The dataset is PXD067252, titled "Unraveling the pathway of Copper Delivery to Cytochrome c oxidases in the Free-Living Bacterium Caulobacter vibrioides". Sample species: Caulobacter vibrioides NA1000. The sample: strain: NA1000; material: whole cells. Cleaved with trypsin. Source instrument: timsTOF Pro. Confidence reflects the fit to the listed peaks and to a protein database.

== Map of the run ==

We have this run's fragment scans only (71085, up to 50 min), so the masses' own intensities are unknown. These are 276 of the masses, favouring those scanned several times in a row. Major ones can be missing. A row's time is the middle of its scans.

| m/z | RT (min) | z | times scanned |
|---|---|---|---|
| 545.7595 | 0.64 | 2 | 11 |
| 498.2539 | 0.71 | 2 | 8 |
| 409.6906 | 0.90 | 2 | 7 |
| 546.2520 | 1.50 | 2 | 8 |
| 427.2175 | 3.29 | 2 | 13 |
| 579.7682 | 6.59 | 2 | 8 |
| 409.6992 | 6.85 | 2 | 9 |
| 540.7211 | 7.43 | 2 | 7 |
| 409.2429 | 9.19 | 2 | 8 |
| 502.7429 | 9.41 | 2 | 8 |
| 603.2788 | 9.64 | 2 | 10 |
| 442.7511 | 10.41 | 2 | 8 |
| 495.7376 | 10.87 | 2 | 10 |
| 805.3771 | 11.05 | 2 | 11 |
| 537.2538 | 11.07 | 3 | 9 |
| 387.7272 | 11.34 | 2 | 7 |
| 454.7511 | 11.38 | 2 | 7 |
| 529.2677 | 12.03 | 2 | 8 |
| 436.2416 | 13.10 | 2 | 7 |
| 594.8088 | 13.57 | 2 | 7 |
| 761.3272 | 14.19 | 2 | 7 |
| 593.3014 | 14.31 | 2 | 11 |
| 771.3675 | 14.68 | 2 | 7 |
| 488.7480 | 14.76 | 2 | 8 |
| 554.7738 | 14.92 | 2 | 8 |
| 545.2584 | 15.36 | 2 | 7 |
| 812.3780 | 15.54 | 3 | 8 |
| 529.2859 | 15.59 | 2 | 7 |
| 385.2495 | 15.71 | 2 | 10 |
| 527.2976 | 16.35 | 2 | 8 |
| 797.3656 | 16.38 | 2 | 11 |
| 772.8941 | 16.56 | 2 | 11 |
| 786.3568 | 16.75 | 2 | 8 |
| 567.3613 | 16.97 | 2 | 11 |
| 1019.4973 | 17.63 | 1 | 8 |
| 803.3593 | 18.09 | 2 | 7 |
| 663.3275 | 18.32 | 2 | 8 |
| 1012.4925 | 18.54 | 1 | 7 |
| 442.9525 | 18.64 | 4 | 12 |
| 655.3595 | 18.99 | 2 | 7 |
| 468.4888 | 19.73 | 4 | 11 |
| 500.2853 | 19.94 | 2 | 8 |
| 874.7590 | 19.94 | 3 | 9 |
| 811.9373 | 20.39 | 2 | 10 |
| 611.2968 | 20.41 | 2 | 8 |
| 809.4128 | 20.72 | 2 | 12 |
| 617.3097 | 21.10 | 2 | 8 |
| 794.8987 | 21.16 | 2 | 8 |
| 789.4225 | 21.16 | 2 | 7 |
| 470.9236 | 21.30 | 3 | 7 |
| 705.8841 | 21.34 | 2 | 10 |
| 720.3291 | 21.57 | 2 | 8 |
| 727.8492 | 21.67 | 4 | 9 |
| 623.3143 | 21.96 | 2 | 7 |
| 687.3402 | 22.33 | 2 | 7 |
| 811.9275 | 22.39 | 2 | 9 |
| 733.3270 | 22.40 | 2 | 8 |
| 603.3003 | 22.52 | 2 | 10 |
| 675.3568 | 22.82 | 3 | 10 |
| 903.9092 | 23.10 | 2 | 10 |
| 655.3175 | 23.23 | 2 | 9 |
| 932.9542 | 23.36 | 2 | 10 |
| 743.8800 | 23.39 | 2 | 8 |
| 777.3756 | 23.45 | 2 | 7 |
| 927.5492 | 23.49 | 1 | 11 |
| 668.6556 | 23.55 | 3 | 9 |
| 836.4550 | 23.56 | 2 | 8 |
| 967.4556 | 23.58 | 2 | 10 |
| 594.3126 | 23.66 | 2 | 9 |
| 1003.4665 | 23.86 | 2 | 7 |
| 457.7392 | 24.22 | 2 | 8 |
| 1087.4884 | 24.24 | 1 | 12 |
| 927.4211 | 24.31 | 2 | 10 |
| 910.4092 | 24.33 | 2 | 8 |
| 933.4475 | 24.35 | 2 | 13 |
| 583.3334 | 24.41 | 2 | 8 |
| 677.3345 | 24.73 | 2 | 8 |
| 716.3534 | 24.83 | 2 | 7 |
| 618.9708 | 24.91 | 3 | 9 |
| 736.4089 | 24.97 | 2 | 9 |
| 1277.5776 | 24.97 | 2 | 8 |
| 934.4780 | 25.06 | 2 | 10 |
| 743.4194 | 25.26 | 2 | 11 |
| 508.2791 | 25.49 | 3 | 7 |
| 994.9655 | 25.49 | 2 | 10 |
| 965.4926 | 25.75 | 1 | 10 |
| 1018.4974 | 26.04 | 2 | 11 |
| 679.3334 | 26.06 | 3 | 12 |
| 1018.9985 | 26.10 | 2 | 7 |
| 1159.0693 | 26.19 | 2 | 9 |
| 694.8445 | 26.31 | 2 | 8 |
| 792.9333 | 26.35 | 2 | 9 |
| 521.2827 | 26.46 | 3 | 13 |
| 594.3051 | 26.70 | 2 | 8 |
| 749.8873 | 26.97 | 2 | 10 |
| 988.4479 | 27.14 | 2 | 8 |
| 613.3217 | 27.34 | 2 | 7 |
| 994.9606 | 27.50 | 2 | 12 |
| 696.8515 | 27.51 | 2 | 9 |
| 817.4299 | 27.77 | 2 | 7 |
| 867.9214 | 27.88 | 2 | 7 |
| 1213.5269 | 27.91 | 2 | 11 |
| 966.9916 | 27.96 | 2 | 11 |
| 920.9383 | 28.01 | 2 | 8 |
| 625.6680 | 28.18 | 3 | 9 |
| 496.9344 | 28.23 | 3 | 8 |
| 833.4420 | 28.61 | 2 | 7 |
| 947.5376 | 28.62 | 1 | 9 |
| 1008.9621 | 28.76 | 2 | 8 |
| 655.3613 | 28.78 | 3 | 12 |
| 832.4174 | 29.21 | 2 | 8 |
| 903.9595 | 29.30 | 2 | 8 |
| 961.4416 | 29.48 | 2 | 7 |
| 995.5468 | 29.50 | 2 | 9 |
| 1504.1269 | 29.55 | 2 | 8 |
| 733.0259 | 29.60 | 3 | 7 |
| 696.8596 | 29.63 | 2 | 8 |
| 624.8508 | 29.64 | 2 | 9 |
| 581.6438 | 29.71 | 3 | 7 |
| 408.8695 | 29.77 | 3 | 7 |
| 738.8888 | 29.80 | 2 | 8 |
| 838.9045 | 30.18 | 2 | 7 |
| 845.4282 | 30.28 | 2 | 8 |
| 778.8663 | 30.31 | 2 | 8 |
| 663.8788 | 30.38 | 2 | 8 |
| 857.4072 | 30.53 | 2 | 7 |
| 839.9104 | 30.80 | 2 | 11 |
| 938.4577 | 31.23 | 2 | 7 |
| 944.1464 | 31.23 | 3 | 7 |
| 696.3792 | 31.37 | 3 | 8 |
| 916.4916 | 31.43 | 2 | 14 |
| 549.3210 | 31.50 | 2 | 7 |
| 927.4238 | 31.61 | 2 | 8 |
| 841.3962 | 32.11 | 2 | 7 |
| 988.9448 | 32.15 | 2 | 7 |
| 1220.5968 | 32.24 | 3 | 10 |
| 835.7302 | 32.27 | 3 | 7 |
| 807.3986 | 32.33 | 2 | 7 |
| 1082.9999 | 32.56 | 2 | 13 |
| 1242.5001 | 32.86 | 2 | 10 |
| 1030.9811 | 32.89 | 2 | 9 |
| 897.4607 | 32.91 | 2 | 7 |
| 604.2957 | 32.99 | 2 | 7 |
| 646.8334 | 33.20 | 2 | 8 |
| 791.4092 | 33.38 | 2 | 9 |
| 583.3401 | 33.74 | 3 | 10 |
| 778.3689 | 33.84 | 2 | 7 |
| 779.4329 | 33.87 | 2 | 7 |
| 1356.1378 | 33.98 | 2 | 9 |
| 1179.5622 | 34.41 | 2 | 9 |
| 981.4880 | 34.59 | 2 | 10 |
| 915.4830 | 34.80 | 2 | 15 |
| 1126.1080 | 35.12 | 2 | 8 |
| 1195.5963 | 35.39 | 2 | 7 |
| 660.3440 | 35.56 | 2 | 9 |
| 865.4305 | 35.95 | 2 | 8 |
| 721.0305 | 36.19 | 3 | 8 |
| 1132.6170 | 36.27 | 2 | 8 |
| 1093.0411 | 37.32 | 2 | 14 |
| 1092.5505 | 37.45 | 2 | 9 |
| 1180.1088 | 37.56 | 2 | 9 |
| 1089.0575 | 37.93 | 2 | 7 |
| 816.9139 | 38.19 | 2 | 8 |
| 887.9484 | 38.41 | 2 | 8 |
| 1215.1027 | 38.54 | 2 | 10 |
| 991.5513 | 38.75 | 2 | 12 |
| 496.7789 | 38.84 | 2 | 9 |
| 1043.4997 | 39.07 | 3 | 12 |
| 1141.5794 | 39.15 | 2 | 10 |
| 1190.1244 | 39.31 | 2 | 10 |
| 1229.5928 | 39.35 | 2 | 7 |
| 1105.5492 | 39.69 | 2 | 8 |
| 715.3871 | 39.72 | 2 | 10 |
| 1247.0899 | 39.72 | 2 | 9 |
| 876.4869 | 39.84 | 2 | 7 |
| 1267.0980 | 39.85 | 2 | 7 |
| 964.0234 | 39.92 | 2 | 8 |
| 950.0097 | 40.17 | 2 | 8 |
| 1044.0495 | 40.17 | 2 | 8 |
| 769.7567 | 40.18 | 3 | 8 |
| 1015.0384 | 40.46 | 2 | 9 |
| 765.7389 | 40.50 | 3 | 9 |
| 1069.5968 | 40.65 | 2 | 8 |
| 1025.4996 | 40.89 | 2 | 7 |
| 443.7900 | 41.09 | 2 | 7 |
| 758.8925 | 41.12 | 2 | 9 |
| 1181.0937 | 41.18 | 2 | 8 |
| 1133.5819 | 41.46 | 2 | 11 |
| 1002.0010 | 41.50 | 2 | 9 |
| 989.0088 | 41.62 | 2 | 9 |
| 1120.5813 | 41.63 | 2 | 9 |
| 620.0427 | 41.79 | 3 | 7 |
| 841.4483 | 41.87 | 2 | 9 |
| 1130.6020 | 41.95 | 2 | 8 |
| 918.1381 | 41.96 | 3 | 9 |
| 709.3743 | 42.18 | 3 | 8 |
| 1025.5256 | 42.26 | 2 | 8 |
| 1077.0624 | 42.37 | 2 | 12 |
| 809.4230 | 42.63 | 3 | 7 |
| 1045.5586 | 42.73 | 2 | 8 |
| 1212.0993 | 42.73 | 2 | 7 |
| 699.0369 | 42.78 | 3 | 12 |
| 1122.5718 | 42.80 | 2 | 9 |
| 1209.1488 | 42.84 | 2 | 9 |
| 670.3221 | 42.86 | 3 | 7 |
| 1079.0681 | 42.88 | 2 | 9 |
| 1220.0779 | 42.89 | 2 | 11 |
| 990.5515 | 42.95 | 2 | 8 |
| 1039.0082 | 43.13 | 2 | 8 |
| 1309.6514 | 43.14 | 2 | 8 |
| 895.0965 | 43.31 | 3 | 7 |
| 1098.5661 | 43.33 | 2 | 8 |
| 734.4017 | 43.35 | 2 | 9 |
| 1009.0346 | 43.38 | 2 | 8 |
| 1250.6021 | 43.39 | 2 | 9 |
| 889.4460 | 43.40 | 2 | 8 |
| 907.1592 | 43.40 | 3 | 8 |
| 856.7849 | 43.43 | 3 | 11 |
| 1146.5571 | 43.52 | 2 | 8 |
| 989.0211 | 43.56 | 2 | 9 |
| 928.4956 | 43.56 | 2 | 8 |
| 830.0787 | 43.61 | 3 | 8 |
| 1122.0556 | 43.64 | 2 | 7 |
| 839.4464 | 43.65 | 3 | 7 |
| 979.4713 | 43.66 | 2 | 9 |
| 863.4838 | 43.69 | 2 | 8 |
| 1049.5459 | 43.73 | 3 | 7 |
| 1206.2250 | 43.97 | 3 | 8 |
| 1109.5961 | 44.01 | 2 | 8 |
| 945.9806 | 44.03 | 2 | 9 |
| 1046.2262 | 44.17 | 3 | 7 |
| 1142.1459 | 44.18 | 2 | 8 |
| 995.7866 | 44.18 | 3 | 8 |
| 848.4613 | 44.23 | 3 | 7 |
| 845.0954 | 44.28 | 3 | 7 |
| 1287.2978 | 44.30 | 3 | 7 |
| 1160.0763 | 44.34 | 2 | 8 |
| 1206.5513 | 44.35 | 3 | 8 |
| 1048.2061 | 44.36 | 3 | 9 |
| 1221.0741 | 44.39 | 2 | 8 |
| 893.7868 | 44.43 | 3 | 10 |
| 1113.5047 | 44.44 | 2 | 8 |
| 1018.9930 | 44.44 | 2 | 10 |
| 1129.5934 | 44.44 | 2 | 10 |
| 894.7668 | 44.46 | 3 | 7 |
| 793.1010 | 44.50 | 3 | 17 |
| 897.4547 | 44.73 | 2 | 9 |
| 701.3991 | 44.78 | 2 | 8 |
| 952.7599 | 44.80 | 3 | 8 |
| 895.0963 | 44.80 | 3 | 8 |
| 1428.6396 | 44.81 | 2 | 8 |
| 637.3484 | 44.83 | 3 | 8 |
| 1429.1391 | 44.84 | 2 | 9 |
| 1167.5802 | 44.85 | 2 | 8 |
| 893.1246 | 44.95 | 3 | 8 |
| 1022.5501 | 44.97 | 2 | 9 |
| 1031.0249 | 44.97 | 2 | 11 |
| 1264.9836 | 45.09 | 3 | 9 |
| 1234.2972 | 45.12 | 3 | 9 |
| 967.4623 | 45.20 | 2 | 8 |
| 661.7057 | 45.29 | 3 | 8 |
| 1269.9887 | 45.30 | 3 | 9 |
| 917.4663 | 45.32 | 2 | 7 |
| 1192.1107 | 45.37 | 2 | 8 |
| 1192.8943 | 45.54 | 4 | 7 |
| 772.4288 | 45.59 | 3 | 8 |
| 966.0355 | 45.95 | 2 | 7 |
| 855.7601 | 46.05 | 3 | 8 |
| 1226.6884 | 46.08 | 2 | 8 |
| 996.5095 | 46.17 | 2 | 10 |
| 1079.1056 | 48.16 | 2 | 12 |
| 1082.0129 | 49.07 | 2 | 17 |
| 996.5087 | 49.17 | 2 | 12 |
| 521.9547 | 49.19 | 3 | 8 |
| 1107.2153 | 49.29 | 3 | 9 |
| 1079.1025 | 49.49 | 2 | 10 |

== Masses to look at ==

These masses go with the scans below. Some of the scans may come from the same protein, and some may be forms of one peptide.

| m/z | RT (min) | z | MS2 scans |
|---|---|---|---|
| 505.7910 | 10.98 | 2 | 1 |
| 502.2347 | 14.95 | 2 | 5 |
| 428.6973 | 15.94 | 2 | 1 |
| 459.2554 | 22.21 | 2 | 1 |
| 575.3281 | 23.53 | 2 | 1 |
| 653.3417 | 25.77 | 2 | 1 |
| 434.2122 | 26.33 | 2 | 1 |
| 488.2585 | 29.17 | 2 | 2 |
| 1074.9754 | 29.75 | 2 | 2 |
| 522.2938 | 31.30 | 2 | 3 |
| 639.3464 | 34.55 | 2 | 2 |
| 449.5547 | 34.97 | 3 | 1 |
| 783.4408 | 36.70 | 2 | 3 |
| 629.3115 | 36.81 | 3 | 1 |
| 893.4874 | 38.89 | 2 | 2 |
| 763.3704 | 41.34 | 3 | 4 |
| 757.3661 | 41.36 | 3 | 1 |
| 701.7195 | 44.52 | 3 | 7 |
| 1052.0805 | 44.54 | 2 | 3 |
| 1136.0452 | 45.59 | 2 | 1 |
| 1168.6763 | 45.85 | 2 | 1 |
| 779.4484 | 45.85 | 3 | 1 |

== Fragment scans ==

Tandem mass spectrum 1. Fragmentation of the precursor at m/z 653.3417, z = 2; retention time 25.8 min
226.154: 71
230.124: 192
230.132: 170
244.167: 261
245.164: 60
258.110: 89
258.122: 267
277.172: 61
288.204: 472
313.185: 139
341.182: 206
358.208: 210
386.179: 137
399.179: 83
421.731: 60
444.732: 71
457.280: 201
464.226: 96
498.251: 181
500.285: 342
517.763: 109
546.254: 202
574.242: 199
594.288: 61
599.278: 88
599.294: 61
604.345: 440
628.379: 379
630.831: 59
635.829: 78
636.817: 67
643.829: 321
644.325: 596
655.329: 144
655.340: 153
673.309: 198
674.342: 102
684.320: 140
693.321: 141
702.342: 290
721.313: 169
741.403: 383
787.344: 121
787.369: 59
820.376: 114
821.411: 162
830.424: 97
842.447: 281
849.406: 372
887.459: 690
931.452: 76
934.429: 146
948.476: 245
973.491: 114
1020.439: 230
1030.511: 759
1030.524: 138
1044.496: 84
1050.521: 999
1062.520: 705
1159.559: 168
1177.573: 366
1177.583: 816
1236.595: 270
Assigned peaks: 1177.583 y10; 1030.511 y9; 1062.520 b9; 604.345 y5; 741.403 y6; 849.406 b7; 702.342 b6; 842.447 y7; 244.167 y2; 948.476 b8; 358.208 y3; 341.182 y3-NH3; 457.280 y4; 1159.559 b10; 821.411 a7; 684.320 b6-H2O; 386.179 internal THF; 973.491 y8; 674.342 a6; 464.226 b4; 1044.496 b9-H2O; 931.452 b8-NH3; 226.154 y2-H2O; 421.731 y7 2+
Possible identities:
  KFGMTHFVNPK (99%)

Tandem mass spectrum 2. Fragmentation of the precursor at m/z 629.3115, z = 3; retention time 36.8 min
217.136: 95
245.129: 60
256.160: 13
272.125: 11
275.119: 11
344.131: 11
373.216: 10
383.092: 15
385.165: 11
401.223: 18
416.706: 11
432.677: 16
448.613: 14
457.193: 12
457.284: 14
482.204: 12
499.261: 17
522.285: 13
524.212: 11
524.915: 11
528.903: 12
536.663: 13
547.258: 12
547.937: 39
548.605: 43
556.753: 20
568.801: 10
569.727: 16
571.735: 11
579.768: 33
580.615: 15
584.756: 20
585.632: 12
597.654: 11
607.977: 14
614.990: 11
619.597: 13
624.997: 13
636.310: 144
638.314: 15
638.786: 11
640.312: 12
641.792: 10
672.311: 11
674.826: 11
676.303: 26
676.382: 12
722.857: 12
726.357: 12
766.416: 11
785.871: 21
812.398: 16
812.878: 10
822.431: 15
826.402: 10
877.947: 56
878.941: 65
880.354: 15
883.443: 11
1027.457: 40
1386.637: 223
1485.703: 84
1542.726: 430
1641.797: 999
Assigned peaks: 1641.797 y14; 1542.726 y13; 1386.637 y11; 636.310 y10 2+; 217.136 a2; 1485.703 y12; 245.129 b2; 877.947 y15 2+; 1027.457 y8-NH3; 547.937 y14 3+; 579.768 y9 2+; 676.303 y5; 401.223 b4; 812.398 y14-H2O 2+; 547.258 y4; 585.632 y15 3+; 272.125 internal GVD; 416.706 y6 2+
Possible identities:
  MIVGVDINPDREEWGR (99%)

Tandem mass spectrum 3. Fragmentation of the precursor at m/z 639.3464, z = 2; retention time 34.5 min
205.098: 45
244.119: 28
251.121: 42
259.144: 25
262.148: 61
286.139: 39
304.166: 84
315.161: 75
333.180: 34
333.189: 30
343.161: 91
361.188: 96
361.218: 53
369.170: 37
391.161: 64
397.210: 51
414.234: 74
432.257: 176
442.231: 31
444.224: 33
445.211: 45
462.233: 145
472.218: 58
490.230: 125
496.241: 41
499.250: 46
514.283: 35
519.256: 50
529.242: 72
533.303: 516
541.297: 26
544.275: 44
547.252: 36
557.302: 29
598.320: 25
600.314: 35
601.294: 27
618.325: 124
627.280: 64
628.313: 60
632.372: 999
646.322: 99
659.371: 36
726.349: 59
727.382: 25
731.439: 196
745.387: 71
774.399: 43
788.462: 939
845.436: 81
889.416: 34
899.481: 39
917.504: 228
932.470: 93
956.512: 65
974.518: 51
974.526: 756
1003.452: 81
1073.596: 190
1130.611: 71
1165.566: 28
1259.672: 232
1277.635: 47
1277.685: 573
Assigned peaks: 632.372 y6; 788.462 y8; 974.526 y10; 1277.685 parent; 533.303 y5; 917.504 y9; 731.439 y7; 1073.596 y11; 432.257 y4; 462.233 a5; 490.230 b5; 618.325 a7; 646.322 b7; 361.188 b4; 343.161 internal GVGE; 304.166 b3; 529.242 b6-H2O; 1130.611 y12; 745.387 b8; 956.512 y10-H2O; 262.148 y2; 628.313 b7-H2O; 472.218 b5-H2O; 361.218 y3; 519.256 a6; 205.098 b2; 286.139 internal VGE; 899.481 y9-H2O; 547.252 b6; 557.302 y12-NH3 2+; 727.382 b8-H2O
Possible identities:
  FGVGEGVVTAVSR (99%)
Another precursor seems to contribute: SGSLSADLLEER (2+, m/z 638.82): 659.371 y5; 774.399 y6; 845.436 y7; 932.470 y8

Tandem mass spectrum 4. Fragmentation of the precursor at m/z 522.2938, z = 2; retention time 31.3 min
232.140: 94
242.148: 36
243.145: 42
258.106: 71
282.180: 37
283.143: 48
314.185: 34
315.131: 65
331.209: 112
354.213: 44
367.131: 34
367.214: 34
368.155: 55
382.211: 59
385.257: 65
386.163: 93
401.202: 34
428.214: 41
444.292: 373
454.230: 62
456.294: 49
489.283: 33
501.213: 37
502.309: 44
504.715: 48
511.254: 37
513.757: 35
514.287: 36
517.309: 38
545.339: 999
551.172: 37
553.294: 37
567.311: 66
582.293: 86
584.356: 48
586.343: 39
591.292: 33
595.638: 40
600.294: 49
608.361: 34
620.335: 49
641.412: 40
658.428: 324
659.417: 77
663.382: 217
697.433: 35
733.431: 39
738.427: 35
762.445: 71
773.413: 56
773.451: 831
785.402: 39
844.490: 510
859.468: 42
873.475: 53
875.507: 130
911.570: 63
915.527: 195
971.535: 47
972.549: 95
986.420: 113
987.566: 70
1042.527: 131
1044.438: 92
Assigned peaks: 545.339 y5; 773.451 y7; 844.490 y8; 444.292 y4; 658.428 y6; 915.527 y9; 331.209 y3; 972.549 y10; 232.140 y2; 386.163 b5; 582.293 b7-H2O; 258.106 internal AAD; 315.131 internal GAAD; 368.155 b5-H2O; 600.294 b7; 401.202 internal ADLT; 314.185 y3-NH3
Possible identities:
  AGAADLTLVGR (99%)

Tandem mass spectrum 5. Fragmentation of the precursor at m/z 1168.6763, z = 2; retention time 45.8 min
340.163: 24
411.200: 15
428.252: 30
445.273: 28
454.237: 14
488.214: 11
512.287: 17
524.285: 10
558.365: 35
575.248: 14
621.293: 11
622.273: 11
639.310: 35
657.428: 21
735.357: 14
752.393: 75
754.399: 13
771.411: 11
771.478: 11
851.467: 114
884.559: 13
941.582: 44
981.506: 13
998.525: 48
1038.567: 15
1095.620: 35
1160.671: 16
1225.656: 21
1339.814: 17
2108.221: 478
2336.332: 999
Assigned peaks: 2336.332 parent; 2108.221 y22; 851.467 b9; 752.393 b8; 998.525 b10; 941.582 y9; 558.365 y5; 639.310 b7; 428.252 y4-NH3; 445.273 y4; 340.163 internal PGAN; 657.428 y6; 1225.656 b13; 411.200 internal PGANA; 735.357 b8-NH3; 454.237 b5; 981.506 b10-NH3; 884.559 y8; 621.293 b7-H2O; 771.478 y7; 622.273 b7-NH3; 524.285 internal PGANAI
Possible identities:
  VEPGANAIVFGLGGIGLNVIQGLK (99%)

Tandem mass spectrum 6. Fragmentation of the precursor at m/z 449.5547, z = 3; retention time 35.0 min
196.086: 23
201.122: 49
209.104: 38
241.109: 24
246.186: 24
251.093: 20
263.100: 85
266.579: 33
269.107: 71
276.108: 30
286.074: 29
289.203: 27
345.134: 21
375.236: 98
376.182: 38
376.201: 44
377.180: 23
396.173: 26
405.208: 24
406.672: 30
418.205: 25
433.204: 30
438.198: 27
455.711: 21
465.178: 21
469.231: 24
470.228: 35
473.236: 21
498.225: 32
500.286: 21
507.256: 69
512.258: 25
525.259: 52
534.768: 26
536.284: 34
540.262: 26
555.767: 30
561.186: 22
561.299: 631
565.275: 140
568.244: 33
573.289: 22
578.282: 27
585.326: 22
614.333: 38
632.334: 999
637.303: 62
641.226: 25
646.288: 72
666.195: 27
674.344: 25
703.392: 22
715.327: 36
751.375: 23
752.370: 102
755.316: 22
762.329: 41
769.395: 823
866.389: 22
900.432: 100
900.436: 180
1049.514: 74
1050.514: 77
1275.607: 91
Assigned peaks: 632.334 y6; 769.395 y7; 561.299 y5; 900.436 y8; 752.370 y7-NH3; 375.236 y3; 1275.607 y11; 263.100 internal FD; 269.107 internal MH; 507.256 y9 2+; 201.122 internal SI; 376.201 y7-H2O 2+; 614.333 y6-H2O; 209.104 internal HA; 715.327 b6; 555.767 y10-H2O 2+; 241.109 internal MH-CO; 751.375 y7-H2O
Possible identities:
  AFDLMHAGESIR (99%)

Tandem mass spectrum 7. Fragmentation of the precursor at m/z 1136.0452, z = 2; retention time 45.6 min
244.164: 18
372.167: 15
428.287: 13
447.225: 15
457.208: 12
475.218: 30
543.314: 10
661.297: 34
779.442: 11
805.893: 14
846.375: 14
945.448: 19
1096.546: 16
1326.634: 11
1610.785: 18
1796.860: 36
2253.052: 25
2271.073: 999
Assigned peaks: 2271.073 parent; 1796.860 y16; 661.297 b5; 475.218 b4; 945.448 b8; 244.164 y2; 1610.785 y15; 1096.546 y10; 447.225 a4; 805.893 y15 2+; 846.375 b7; 428.287 y4; 457.208 b4-H2O; 779.442 y7; 1326.634 y12; 543.314 y5
Possible identities:
  (pyro)-QYTVWGQVTEGMEHVDALPK (90%)

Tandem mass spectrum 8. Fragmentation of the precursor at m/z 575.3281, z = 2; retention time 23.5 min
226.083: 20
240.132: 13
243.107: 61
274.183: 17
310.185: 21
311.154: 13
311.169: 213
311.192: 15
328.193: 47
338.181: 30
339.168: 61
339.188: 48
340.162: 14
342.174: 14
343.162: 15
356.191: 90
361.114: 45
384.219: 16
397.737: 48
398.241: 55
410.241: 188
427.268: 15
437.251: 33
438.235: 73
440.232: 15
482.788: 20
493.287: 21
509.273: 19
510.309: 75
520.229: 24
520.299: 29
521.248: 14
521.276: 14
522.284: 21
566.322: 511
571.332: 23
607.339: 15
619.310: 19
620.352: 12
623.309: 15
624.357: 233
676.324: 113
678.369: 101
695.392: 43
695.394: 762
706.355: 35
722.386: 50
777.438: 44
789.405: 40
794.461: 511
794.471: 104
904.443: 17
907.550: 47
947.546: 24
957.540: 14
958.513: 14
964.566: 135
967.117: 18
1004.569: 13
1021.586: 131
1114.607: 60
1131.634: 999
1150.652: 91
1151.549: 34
Assigned peaks: 695.394 y6; 794.461 y7; 566.322 parent-H2O 2+; 624.357 y5; 964.566 y9; 1021.586 y10; 678.369 y6-NH3; 356.191 b4; 510.309 y4; 438.235 b5-NH3; 339.168 b4-NH3; 243.107 b3; 398.241 internal IVAN; 722.386 b8-NH3; 397.737 y7 2+; 907.550 y8; 777.438 y7-NH3; 437.251 b5-H2O; 338.181 b4-H2O; 947.546 y9-NH3; 493.287 y4-NH3; 226.083 b3-NH3; 482.788 y9 2+; 509.273 b6-NH3; 274.183 y2; 623.309 b7-NH3; 958.513 b10-NH3; 1004.569 y10-NH3
Possible identities:
  QGGIVANVHVR (99%)

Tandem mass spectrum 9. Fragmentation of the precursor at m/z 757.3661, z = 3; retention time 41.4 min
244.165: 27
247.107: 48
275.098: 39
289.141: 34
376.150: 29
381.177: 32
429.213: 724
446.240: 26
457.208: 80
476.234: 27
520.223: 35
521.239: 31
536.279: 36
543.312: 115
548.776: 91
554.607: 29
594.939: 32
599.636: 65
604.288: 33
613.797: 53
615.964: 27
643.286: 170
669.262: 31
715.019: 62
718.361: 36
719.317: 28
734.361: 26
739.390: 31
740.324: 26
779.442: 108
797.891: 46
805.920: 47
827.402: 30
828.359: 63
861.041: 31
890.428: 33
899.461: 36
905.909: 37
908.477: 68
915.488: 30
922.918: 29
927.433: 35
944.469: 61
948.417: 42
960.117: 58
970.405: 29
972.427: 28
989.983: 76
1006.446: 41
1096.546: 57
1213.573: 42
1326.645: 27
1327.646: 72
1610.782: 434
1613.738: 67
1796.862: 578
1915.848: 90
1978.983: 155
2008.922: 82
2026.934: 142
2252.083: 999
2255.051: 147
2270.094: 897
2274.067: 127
Assigned peaks: 2270.094 parent; 1796.862 y16; 1610.782 y15; 643.286 b5-NH3; 1978.983 y18; 2026.934 b18; 543.312 y5; 779.442 y7; 548.776 y10 2+; 2008.922 b18-H2O; 457.208 b4-NH3; 989.983 y18 2+; 908.477 y8; 828.359 b7-NH3; 944.469 b8; 1096.546 y10; 1213.573 b11-H2O; 948.417 b17-H2O 2+; 275.098 b2-NH3; 927.433 b8-NH3; 604.288 y11-H2O 2+; 890.428 y16-NH3 2+; 244.165 y2; 1326.645 y12
Possible identities:
  QYT(-h2o)VWGQVTEGMEHVDALPK (30%)

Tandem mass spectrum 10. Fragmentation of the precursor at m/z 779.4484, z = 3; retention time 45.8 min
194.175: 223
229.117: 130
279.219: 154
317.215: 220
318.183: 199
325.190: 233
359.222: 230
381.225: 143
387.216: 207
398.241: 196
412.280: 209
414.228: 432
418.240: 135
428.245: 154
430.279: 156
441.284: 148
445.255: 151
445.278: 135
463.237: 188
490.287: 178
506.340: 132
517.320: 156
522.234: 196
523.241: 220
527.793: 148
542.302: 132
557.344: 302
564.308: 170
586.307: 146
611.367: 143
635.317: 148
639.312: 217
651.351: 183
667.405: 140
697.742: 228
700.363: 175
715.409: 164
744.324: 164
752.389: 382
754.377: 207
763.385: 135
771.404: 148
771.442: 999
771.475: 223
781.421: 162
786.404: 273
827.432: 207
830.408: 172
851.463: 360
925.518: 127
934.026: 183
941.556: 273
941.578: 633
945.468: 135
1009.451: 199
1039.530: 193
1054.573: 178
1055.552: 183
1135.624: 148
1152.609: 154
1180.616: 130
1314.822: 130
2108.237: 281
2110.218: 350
Same neutral mass as scan 5, at another charge and at about the same time. The peaks in common include scan 5's b7, b8, b9, y4, y7, y9 and y22.
Assigned peaks: 941.578 y9; 752.389 b8; 851.463 b9; 2108.237 y22; 771.475 y7; 317.215 y3; 639.312 b7; 318.183 internal FGL; 398.241 internal NAIV; 1055.552 b11; 428.245 y4-NH3; 445.278 y4; 229.117 b2
Possible identities:
  VEPGANAIVFGLGGIGLNVIQGLK (90%)

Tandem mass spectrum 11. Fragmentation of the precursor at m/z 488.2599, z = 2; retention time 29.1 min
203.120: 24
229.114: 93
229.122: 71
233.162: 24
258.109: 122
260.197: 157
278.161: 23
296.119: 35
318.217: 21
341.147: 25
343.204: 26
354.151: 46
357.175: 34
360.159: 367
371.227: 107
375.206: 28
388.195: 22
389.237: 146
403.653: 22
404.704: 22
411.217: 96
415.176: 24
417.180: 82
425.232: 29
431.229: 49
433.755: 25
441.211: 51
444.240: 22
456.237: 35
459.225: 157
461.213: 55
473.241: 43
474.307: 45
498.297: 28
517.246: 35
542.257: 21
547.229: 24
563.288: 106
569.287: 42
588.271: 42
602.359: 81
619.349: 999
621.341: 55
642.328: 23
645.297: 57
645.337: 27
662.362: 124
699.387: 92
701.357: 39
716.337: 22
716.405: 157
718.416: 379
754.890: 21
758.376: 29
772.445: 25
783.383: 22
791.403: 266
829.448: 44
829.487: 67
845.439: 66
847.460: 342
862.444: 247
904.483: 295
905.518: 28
Assigned peaks: 619.349 y5; 718.416 y6; 360.159 internal EVM; 847.460 y7; 904.483 y8; 260.197 y2; 459.225 internal EVMV; 389.237 y3; 258.109 b3; 371.227 y3-H2O; 417.180 internal GEVM; 829.448 y7-H2O; 473.241 internal MVEI; 357.175 b4; 716.337 b7
Possible identities:
  AGEVMVEIK (99%)

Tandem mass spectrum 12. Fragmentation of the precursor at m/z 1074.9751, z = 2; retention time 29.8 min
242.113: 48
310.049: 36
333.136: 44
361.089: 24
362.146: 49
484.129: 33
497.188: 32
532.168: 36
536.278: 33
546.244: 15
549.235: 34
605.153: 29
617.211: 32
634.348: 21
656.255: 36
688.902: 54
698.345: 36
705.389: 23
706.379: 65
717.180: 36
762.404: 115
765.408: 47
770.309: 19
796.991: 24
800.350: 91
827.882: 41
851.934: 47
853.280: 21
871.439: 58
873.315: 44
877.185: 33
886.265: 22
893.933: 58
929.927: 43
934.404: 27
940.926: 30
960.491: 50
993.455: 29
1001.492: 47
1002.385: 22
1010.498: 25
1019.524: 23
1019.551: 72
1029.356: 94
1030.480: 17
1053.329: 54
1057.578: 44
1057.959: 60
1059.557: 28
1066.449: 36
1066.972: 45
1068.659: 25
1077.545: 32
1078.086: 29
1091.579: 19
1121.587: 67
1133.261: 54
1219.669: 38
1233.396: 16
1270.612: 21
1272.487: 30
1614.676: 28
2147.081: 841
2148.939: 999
Assigned peaks: nothing assigned
Possible identities: no confident match

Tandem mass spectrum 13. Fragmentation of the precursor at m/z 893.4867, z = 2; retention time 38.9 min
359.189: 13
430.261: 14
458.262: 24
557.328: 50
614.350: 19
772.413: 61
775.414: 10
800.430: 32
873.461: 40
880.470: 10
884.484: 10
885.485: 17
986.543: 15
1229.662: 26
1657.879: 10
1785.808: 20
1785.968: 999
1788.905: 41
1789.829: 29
Assigned peaks: 1785.968 parent; 772.413 y7; 557.328 b5; 873.461 y8; 800.430 b7; 458.262 b4; 614.350 b6; 986.543 y9; 359.189 b3; 1657.879 y15; 884.484 parent-H2O 2+
Possible identities:
  KETVVGWLTPQAGMIR (99%)

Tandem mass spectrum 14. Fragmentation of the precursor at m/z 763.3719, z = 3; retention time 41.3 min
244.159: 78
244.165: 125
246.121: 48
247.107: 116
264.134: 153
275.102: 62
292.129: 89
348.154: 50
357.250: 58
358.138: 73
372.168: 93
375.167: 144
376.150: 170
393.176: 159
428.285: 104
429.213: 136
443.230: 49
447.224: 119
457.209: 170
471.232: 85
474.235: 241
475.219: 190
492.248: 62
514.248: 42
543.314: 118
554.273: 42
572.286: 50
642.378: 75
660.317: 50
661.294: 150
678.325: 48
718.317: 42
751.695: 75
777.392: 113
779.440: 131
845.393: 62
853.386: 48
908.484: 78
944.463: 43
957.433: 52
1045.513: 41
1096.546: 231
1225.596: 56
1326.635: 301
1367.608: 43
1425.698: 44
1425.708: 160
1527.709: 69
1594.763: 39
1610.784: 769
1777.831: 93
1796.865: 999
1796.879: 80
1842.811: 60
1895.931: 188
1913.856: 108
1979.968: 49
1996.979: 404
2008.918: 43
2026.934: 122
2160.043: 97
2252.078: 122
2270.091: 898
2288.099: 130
Compared with scan 7, the neutral mass is about 17.02 Da heavier. Recurring here: that scan's y2, y4, y5, y7, y10, y12, y15 and y16. Moved by the same mass: scan 7's b4 to 492.248, b5 to 678.325.
Assigned peaks: 1796.865 y16; 1610.784 y15; 1996.979 y18; 1326.635 y12; 474.235 b4-H2O; 1096.546 y10; 475.219 b4-NH3; 1895.931 y17; 376.150 b3-NH3; 1425.708 y13; 393.176 b3; 264.134 a2; 661.294 b5-NH3; 375.167 b3-H2O; 779.440 y7; 2288.099 parent; 244.165 y2; 2026.934 b18-H2O; 543.314 y5; 777.392 y14 2+; 1913.856 b17-H2O; 428.285 y4; 2160.043 y19; 372.168 internal WGQ; 292.129 b2; 471.232 internal VWGQ; 908.484 y8; 642.378 y6; 492.248 b4; 275.102 b2-NH3; 845.393 b7-H2O; 1842.811 b16-H2O; 357.250 y3; 1225.596 y11; 957.433 b17-H2O 2+; 660.317 b5-H2O; 1979.968 y18-NH3; 678.325 b5; 944.463 b8-H2O; 718.317 b6-NH3; 1045.513 b9-H2O
Possible identities:
  QYTVWGQVTEGMEHVDALPK (99%)

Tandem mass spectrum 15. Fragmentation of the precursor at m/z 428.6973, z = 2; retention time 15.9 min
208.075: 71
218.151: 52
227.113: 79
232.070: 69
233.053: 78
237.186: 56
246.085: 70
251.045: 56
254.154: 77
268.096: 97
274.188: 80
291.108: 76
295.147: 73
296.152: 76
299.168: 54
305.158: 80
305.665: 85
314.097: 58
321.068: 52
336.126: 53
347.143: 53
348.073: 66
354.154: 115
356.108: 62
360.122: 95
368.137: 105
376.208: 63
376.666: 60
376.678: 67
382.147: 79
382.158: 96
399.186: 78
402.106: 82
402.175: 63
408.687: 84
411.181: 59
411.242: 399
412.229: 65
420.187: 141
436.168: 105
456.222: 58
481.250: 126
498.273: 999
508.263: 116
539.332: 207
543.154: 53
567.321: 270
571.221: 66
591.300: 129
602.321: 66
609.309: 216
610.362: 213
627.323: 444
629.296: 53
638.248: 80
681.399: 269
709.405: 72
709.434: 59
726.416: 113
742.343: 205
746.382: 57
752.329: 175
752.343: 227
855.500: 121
Assigned peaks: 498.273 y4; 627.323 y5; 411.242 y3; 609.309 y5-H2O; 742.343 y6; 420.187 parent-NH3 2+; 481.250 y4-NH3; 274.188 y2; 305.158 y5-H2O 2+
Possible identities:
  NDESHVR (99%)

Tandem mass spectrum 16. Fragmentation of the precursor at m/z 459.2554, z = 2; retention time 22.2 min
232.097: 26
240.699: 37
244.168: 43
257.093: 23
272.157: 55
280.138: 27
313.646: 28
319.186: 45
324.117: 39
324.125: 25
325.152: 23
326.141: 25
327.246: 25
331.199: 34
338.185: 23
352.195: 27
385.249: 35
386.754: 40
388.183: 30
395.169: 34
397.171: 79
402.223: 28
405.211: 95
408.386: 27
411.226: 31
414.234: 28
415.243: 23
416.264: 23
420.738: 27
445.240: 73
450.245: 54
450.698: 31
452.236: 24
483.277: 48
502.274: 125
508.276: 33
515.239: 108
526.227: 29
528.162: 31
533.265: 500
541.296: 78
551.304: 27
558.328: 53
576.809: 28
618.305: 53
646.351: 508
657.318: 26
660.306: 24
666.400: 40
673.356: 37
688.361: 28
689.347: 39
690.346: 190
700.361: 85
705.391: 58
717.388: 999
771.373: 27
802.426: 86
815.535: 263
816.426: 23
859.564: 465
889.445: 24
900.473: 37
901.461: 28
Assigned peaks: 717.388 y6; 646.351 y5; 533.265 y4; 405.211 y3; 700.361 y6-NH3; 272.157 b3; 450.245 parent-H2O 2+; 244.168 a3; 385.249 b4; 388.183 y3-NH3; 414.234 internal ALQT
Possible identities:
  SLALQTER (98%)

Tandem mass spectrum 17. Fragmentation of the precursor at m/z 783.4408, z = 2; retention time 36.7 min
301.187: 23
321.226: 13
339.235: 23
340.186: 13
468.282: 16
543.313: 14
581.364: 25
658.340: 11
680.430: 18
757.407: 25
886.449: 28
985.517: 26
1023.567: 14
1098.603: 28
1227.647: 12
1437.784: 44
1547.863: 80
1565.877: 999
Assigned peaks: 1565.877 parent; 1437.784 y13; 886.449 y8; 1098.603 y10; 985.517 y9; 581.364 b5; 757.407 y7; 301.187 y3; 339.235 b3; 680.430 b6; 468.282 b4; 543.313 y5; 1023.567 b9; 340.186 internal PLE; 321.226 b3-H2O; 1227.647 y11; 658.340 y6
Possible identities:
  KPLEIVEVDLEGPK (99%)

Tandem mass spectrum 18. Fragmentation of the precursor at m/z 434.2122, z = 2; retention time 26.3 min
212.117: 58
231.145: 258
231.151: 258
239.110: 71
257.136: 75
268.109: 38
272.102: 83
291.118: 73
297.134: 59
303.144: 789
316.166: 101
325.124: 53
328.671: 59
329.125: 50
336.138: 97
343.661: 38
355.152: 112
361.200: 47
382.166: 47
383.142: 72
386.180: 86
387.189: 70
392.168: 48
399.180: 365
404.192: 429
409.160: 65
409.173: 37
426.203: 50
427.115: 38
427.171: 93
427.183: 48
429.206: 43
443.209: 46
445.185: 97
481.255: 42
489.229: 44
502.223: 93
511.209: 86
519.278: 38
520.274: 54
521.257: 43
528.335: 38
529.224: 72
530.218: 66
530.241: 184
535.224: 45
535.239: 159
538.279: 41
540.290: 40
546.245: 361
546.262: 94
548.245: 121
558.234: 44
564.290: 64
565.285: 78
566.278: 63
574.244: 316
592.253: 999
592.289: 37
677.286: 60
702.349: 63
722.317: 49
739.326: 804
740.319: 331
Against scan 1, the neutral mass is about 438.26 Da lighter. Shared peaks include that scan's b6. Moved by the same mass: scan 1's y6 to 303.144 (y2 here), y7 to 404.192 (y3 here), y8 to 535.239 (y4 here), y9 to 592.253 (y5 here), y10 to 739.326 (y6 here).
Assigned peaks: 592.253 y5; 739.326 y6; 303.144 y2; 404.192 y3; 574.244 y5-H2O; 535.239 y4; 548.245 b5-NH3; 316.166 b3-NH3; 336.138 internal FGM; 386.180 y3-H2O; 565.285 b5; 702.349 b6
Possible identities:
  KFGMTHF (99%)

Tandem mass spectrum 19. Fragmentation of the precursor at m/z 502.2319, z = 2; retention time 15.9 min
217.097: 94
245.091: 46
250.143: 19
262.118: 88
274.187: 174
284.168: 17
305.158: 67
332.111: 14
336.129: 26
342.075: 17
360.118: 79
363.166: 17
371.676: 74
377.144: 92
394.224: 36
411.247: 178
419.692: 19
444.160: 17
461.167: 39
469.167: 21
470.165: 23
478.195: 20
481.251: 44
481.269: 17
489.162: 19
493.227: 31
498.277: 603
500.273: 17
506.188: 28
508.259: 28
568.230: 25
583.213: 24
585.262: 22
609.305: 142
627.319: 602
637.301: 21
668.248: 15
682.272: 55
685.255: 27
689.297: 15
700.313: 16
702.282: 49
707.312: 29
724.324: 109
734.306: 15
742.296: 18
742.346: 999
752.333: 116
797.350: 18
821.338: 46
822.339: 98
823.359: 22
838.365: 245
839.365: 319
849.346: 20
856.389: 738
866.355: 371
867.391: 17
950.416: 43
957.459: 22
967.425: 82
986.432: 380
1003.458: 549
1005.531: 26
Against scan 15, this peptide measures about 147.07 Da heavier. Recurring here: that scan's y2, y3, y4, y5 and y6.
Assigned peaks: 742.346 y6; 856.389 y7; 498.277 y4; 627.319 y5; 1003.458 parent; 839.365 y7-NH3; 411.247 y3; 274.187 y2; 609.305 y5-H2O; 377.144 b3; 262.118 b2; 360.118 b3-NH3; 371.676 y6 2+; 305.158 y5-H2O 2+; 245.091 b2-NH3; 481.251 y4-NH3; 493.227 parent-H2O 2+; 506.188 b4; 469.167 internal DESH; 478.195 a4; 419.692 y7-H2O 2+; 489.162 b4-NH3; 363.166 y6-NH3 2+
Possible identities:
  FNDESHVR (99%)

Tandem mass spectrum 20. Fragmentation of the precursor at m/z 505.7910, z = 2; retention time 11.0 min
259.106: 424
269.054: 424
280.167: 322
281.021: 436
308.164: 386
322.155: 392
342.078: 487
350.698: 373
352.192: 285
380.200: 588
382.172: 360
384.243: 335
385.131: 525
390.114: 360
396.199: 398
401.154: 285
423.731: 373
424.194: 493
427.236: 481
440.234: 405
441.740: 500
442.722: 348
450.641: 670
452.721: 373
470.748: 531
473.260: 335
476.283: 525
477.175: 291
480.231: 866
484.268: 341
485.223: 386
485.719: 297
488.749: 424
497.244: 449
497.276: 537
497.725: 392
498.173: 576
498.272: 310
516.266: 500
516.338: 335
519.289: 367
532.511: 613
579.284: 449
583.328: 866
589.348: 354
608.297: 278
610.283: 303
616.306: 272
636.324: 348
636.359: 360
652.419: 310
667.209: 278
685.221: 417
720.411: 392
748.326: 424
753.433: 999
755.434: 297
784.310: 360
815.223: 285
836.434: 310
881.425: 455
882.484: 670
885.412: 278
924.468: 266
Assigned peaks: 753.433 y7; 583.328 y5; 882.484 y8; 497.276 parent-NH3 2+; 441.740 y8 2+; 484.268 y4
Possible identities:
  KEAVVHATR (90%)

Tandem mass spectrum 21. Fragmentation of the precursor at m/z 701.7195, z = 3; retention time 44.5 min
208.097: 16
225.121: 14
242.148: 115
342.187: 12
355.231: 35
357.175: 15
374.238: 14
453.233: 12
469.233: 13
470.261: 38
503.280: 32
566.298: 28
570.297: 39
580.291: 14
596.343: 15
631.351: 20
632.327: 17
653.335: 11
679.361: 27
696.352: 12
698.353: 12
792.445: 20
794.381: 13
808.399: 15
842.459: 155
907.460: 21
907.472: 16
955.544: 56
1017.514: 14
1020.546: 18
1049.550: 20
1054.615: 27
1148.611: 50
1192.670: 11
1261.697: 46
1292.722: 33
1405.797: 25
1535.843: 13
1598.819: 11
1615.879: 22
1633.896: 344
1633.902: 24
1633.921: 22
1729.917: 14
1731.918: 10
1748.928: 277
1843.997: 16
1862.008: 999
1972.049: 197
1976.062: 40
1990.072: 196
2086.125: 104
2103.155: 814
Assigned peaks: 1862.008 y16; 2103.155 parent; 1633.896 y14; 1748.928 y15; 1972.049 y17-H2O; 1990.072 y17; 842.459 y7; 242.148 b2; 955.544 y8; 1148.611 b10; 1261.697 b11; 470.261 b4; 355.231 b3; 1292.722 y11; 503.280 y4; 566.298 b10-NH3 2+; 679.361 internal PMITHV; 1054.615 y9; 1405.797 y12; 1615.879 y14-H2O; 1049.550 b9; 631.351 b11 2+; 632.327 y5; 1843.997 y16-H2O; 596.343 y10 2+; 357.175 internal QID; 1729.917 b15; 580.291 internal PMITH; 374.238 y3; 225.121 b2-NH3; 469.233 internal PLEE; 342.187 internal PMI; 696.352 internal PLEEIN; 698.353 b6; 453.233 b4-NH3; 1731.918 y15-NH3
Possible identities:
  IQIDPMITHVLPLEEINK (99%)

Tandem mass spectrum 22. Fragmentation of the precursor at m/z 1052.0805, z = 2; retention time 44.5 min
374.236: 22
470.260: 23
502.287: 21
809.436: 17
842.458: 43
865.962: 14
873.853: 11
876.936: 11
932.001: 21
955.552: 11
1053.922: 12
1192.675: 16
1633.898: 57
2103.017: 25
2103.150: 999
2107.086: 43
The same neutral mass as scan 21, in a different charge state and at about the same time. The peaks in common include that scan's b4, y3, y7, y8 and y14.
Assigned peaks: 2103.150 parent; 1633.898 y14; 842.458 y7; 470.260 b4; 374.236 y3; 865.962 y15-H2O 2+; 955.552 y8
Possible identities:
  IQIDPMITHVLPLEEINK (60%)

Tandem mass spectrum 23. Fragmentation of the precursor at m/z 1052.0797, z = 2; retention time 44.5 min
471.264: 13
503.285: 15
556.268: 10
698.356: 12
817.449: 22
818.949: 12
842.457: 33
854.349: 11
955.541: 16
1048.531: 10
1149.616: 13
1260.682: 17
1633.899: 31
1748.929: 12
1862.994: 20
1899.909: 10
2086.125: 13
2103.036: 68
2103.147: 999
The same neutral mass as scan 21, in a different charge state and at about the same time. Shared peaks include scan 21's b6, y4, y7, y8, y14 and y15.
Assigned peaks: 2103.147 parent; 842.457 y7; 1633.899 y14; 817.449 y14 2+; 955.541 y8; 503.285 y4; 1748.929 y15; 698.356 b6
Possible identities:
  IQIDPMITHVLPLEEINK (90%)

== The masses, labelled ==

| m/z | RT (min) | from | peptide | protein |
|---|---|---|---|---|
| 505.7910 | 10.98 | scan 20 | KEAVVHATR | cdzB |
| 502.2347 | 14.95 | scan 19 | FNDESHVR | Peptidyl-prolyl cis-trans isomerase (A0A0H3C7Y1) |
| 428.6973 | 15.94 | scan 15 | NDESHVR | Peptidyl-prolyl cis-trans isomerase (A0A0H3C7Y1) |
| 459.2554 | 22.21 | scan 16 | SLALQTER | cdzB |
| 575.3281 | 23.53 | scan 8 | QGGIVANVHVR | cdzB |
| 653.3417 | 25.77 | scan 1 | KFGMTHFVNPK | S-(hydroxymethyl)glutathione dehydrogenase (A0A0H3CCJ0) |
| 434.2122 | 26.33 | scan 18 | KFGMTHF | S-(hydroxymethyl)glutathione dehydrogenase (A0A0H3CCJ0) |
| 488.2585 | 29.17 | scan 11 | AGEVMVEIK | S-(hydroxymethyl)glutathione dehydrogenase (A0A0H3CCJ0) |
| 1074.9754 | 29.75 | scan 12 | not assigned | - |
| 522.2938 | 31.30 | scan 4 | AGAADLTLVGR | Type II secretion system protein N (A0A0H3C3Z1) |
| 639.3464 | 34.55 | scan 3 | FGVGEGVVTAVSR | cdzB |
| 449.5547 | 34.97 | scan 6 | AFDLMHAGESIR | S-(hydroxymethyl)glutathione dehydrogenase (A0A0H3CCJ0) |
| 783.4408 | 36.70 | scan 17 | KPLEIVEVDLEGPK | S-(hydroxymethyl)glutathione dehydrogenase (A0A0H3CCJ0) |
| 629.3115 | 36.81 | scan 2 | MIVGVDINPDREEWGR | S-(hydroxymethyl)glutathione dehydrogenase (A0A0H3CCJ0) |
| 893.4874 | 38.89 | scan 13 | KETVVGWLTPQAGMIR | cdzB |
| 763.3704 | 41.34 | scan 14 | QYTVWGQVTEGMEHVDALPK | Peptidyl-prolyl cis-trans isomerase (A0A0H3C7Y1) |
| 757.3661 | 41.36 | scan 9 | QYT(-h2o)VWGQVTEGMEHVDALPK (only a guess) | Peptidyl-prolyl cis-trans isomerase (A0A0H3C7Y1), if the peptide is right |
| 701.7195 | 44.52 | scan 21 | IQIDPMITHVLPLEEINK | S-(hydroxymethyl)glutathione dehydrogenase (A0A0H3CCJ0) |
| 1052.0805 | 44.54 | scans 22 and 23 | IQIDPMITHVLPLEEINK | S-(hydroxymethyl)glutathione dehydrogenase (A0A0H3CCJ0) |
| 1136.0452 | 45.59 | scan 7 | (pyro)-QYTVWGQVTEGMEHVDALPK | Peptidyl-prolyl cis-trans isomerase (A0A0H3C7Y1) |
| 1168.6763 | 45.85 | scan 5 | VEPGANAIVFGLGGIGLNVIQGLK | S-(hydroxymethyl)glutathione dehydrogenase (A0A0H3CCJ0) |
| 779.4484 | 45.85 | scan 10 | VEPGANAIVFGLGGIGLNVIQGLK | S-(hydroxymethyl)glutathione dehydrogenase (A0A0H3CCJ0) |

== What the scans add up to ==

- Scans 1, 2, 5, 6, 10, 11, 17, 18, 21 and 23: 8 peptides of S-(hydroxymethyl)glutathione dehydrogenase (CCNA_02601, A0A0H3CCJ0). These scans cover residues 13-35, 184-207, 213-239 and 335-364 of its 369 residues. Scan 22 may belong here too.
- Scans 3, 8, 13, 16 and 20: 5 peptides of Type I secretion protein CdzB, adaptor (cdzB, A0A0H3C5E3). These scans cover residues 7-15, 55-70, 75-85, 160-167 and 330-342 of its 413 residues.
- Scans 7, 14, 15 and 19: 3 peptides of Peptidyl-prolyl cis-trans isomerase (CCNA_01655, A0A0H3C7Y1). These scans cover residues 79-86 and 117-136 of its 155 residues. Scan 9 may belong here too.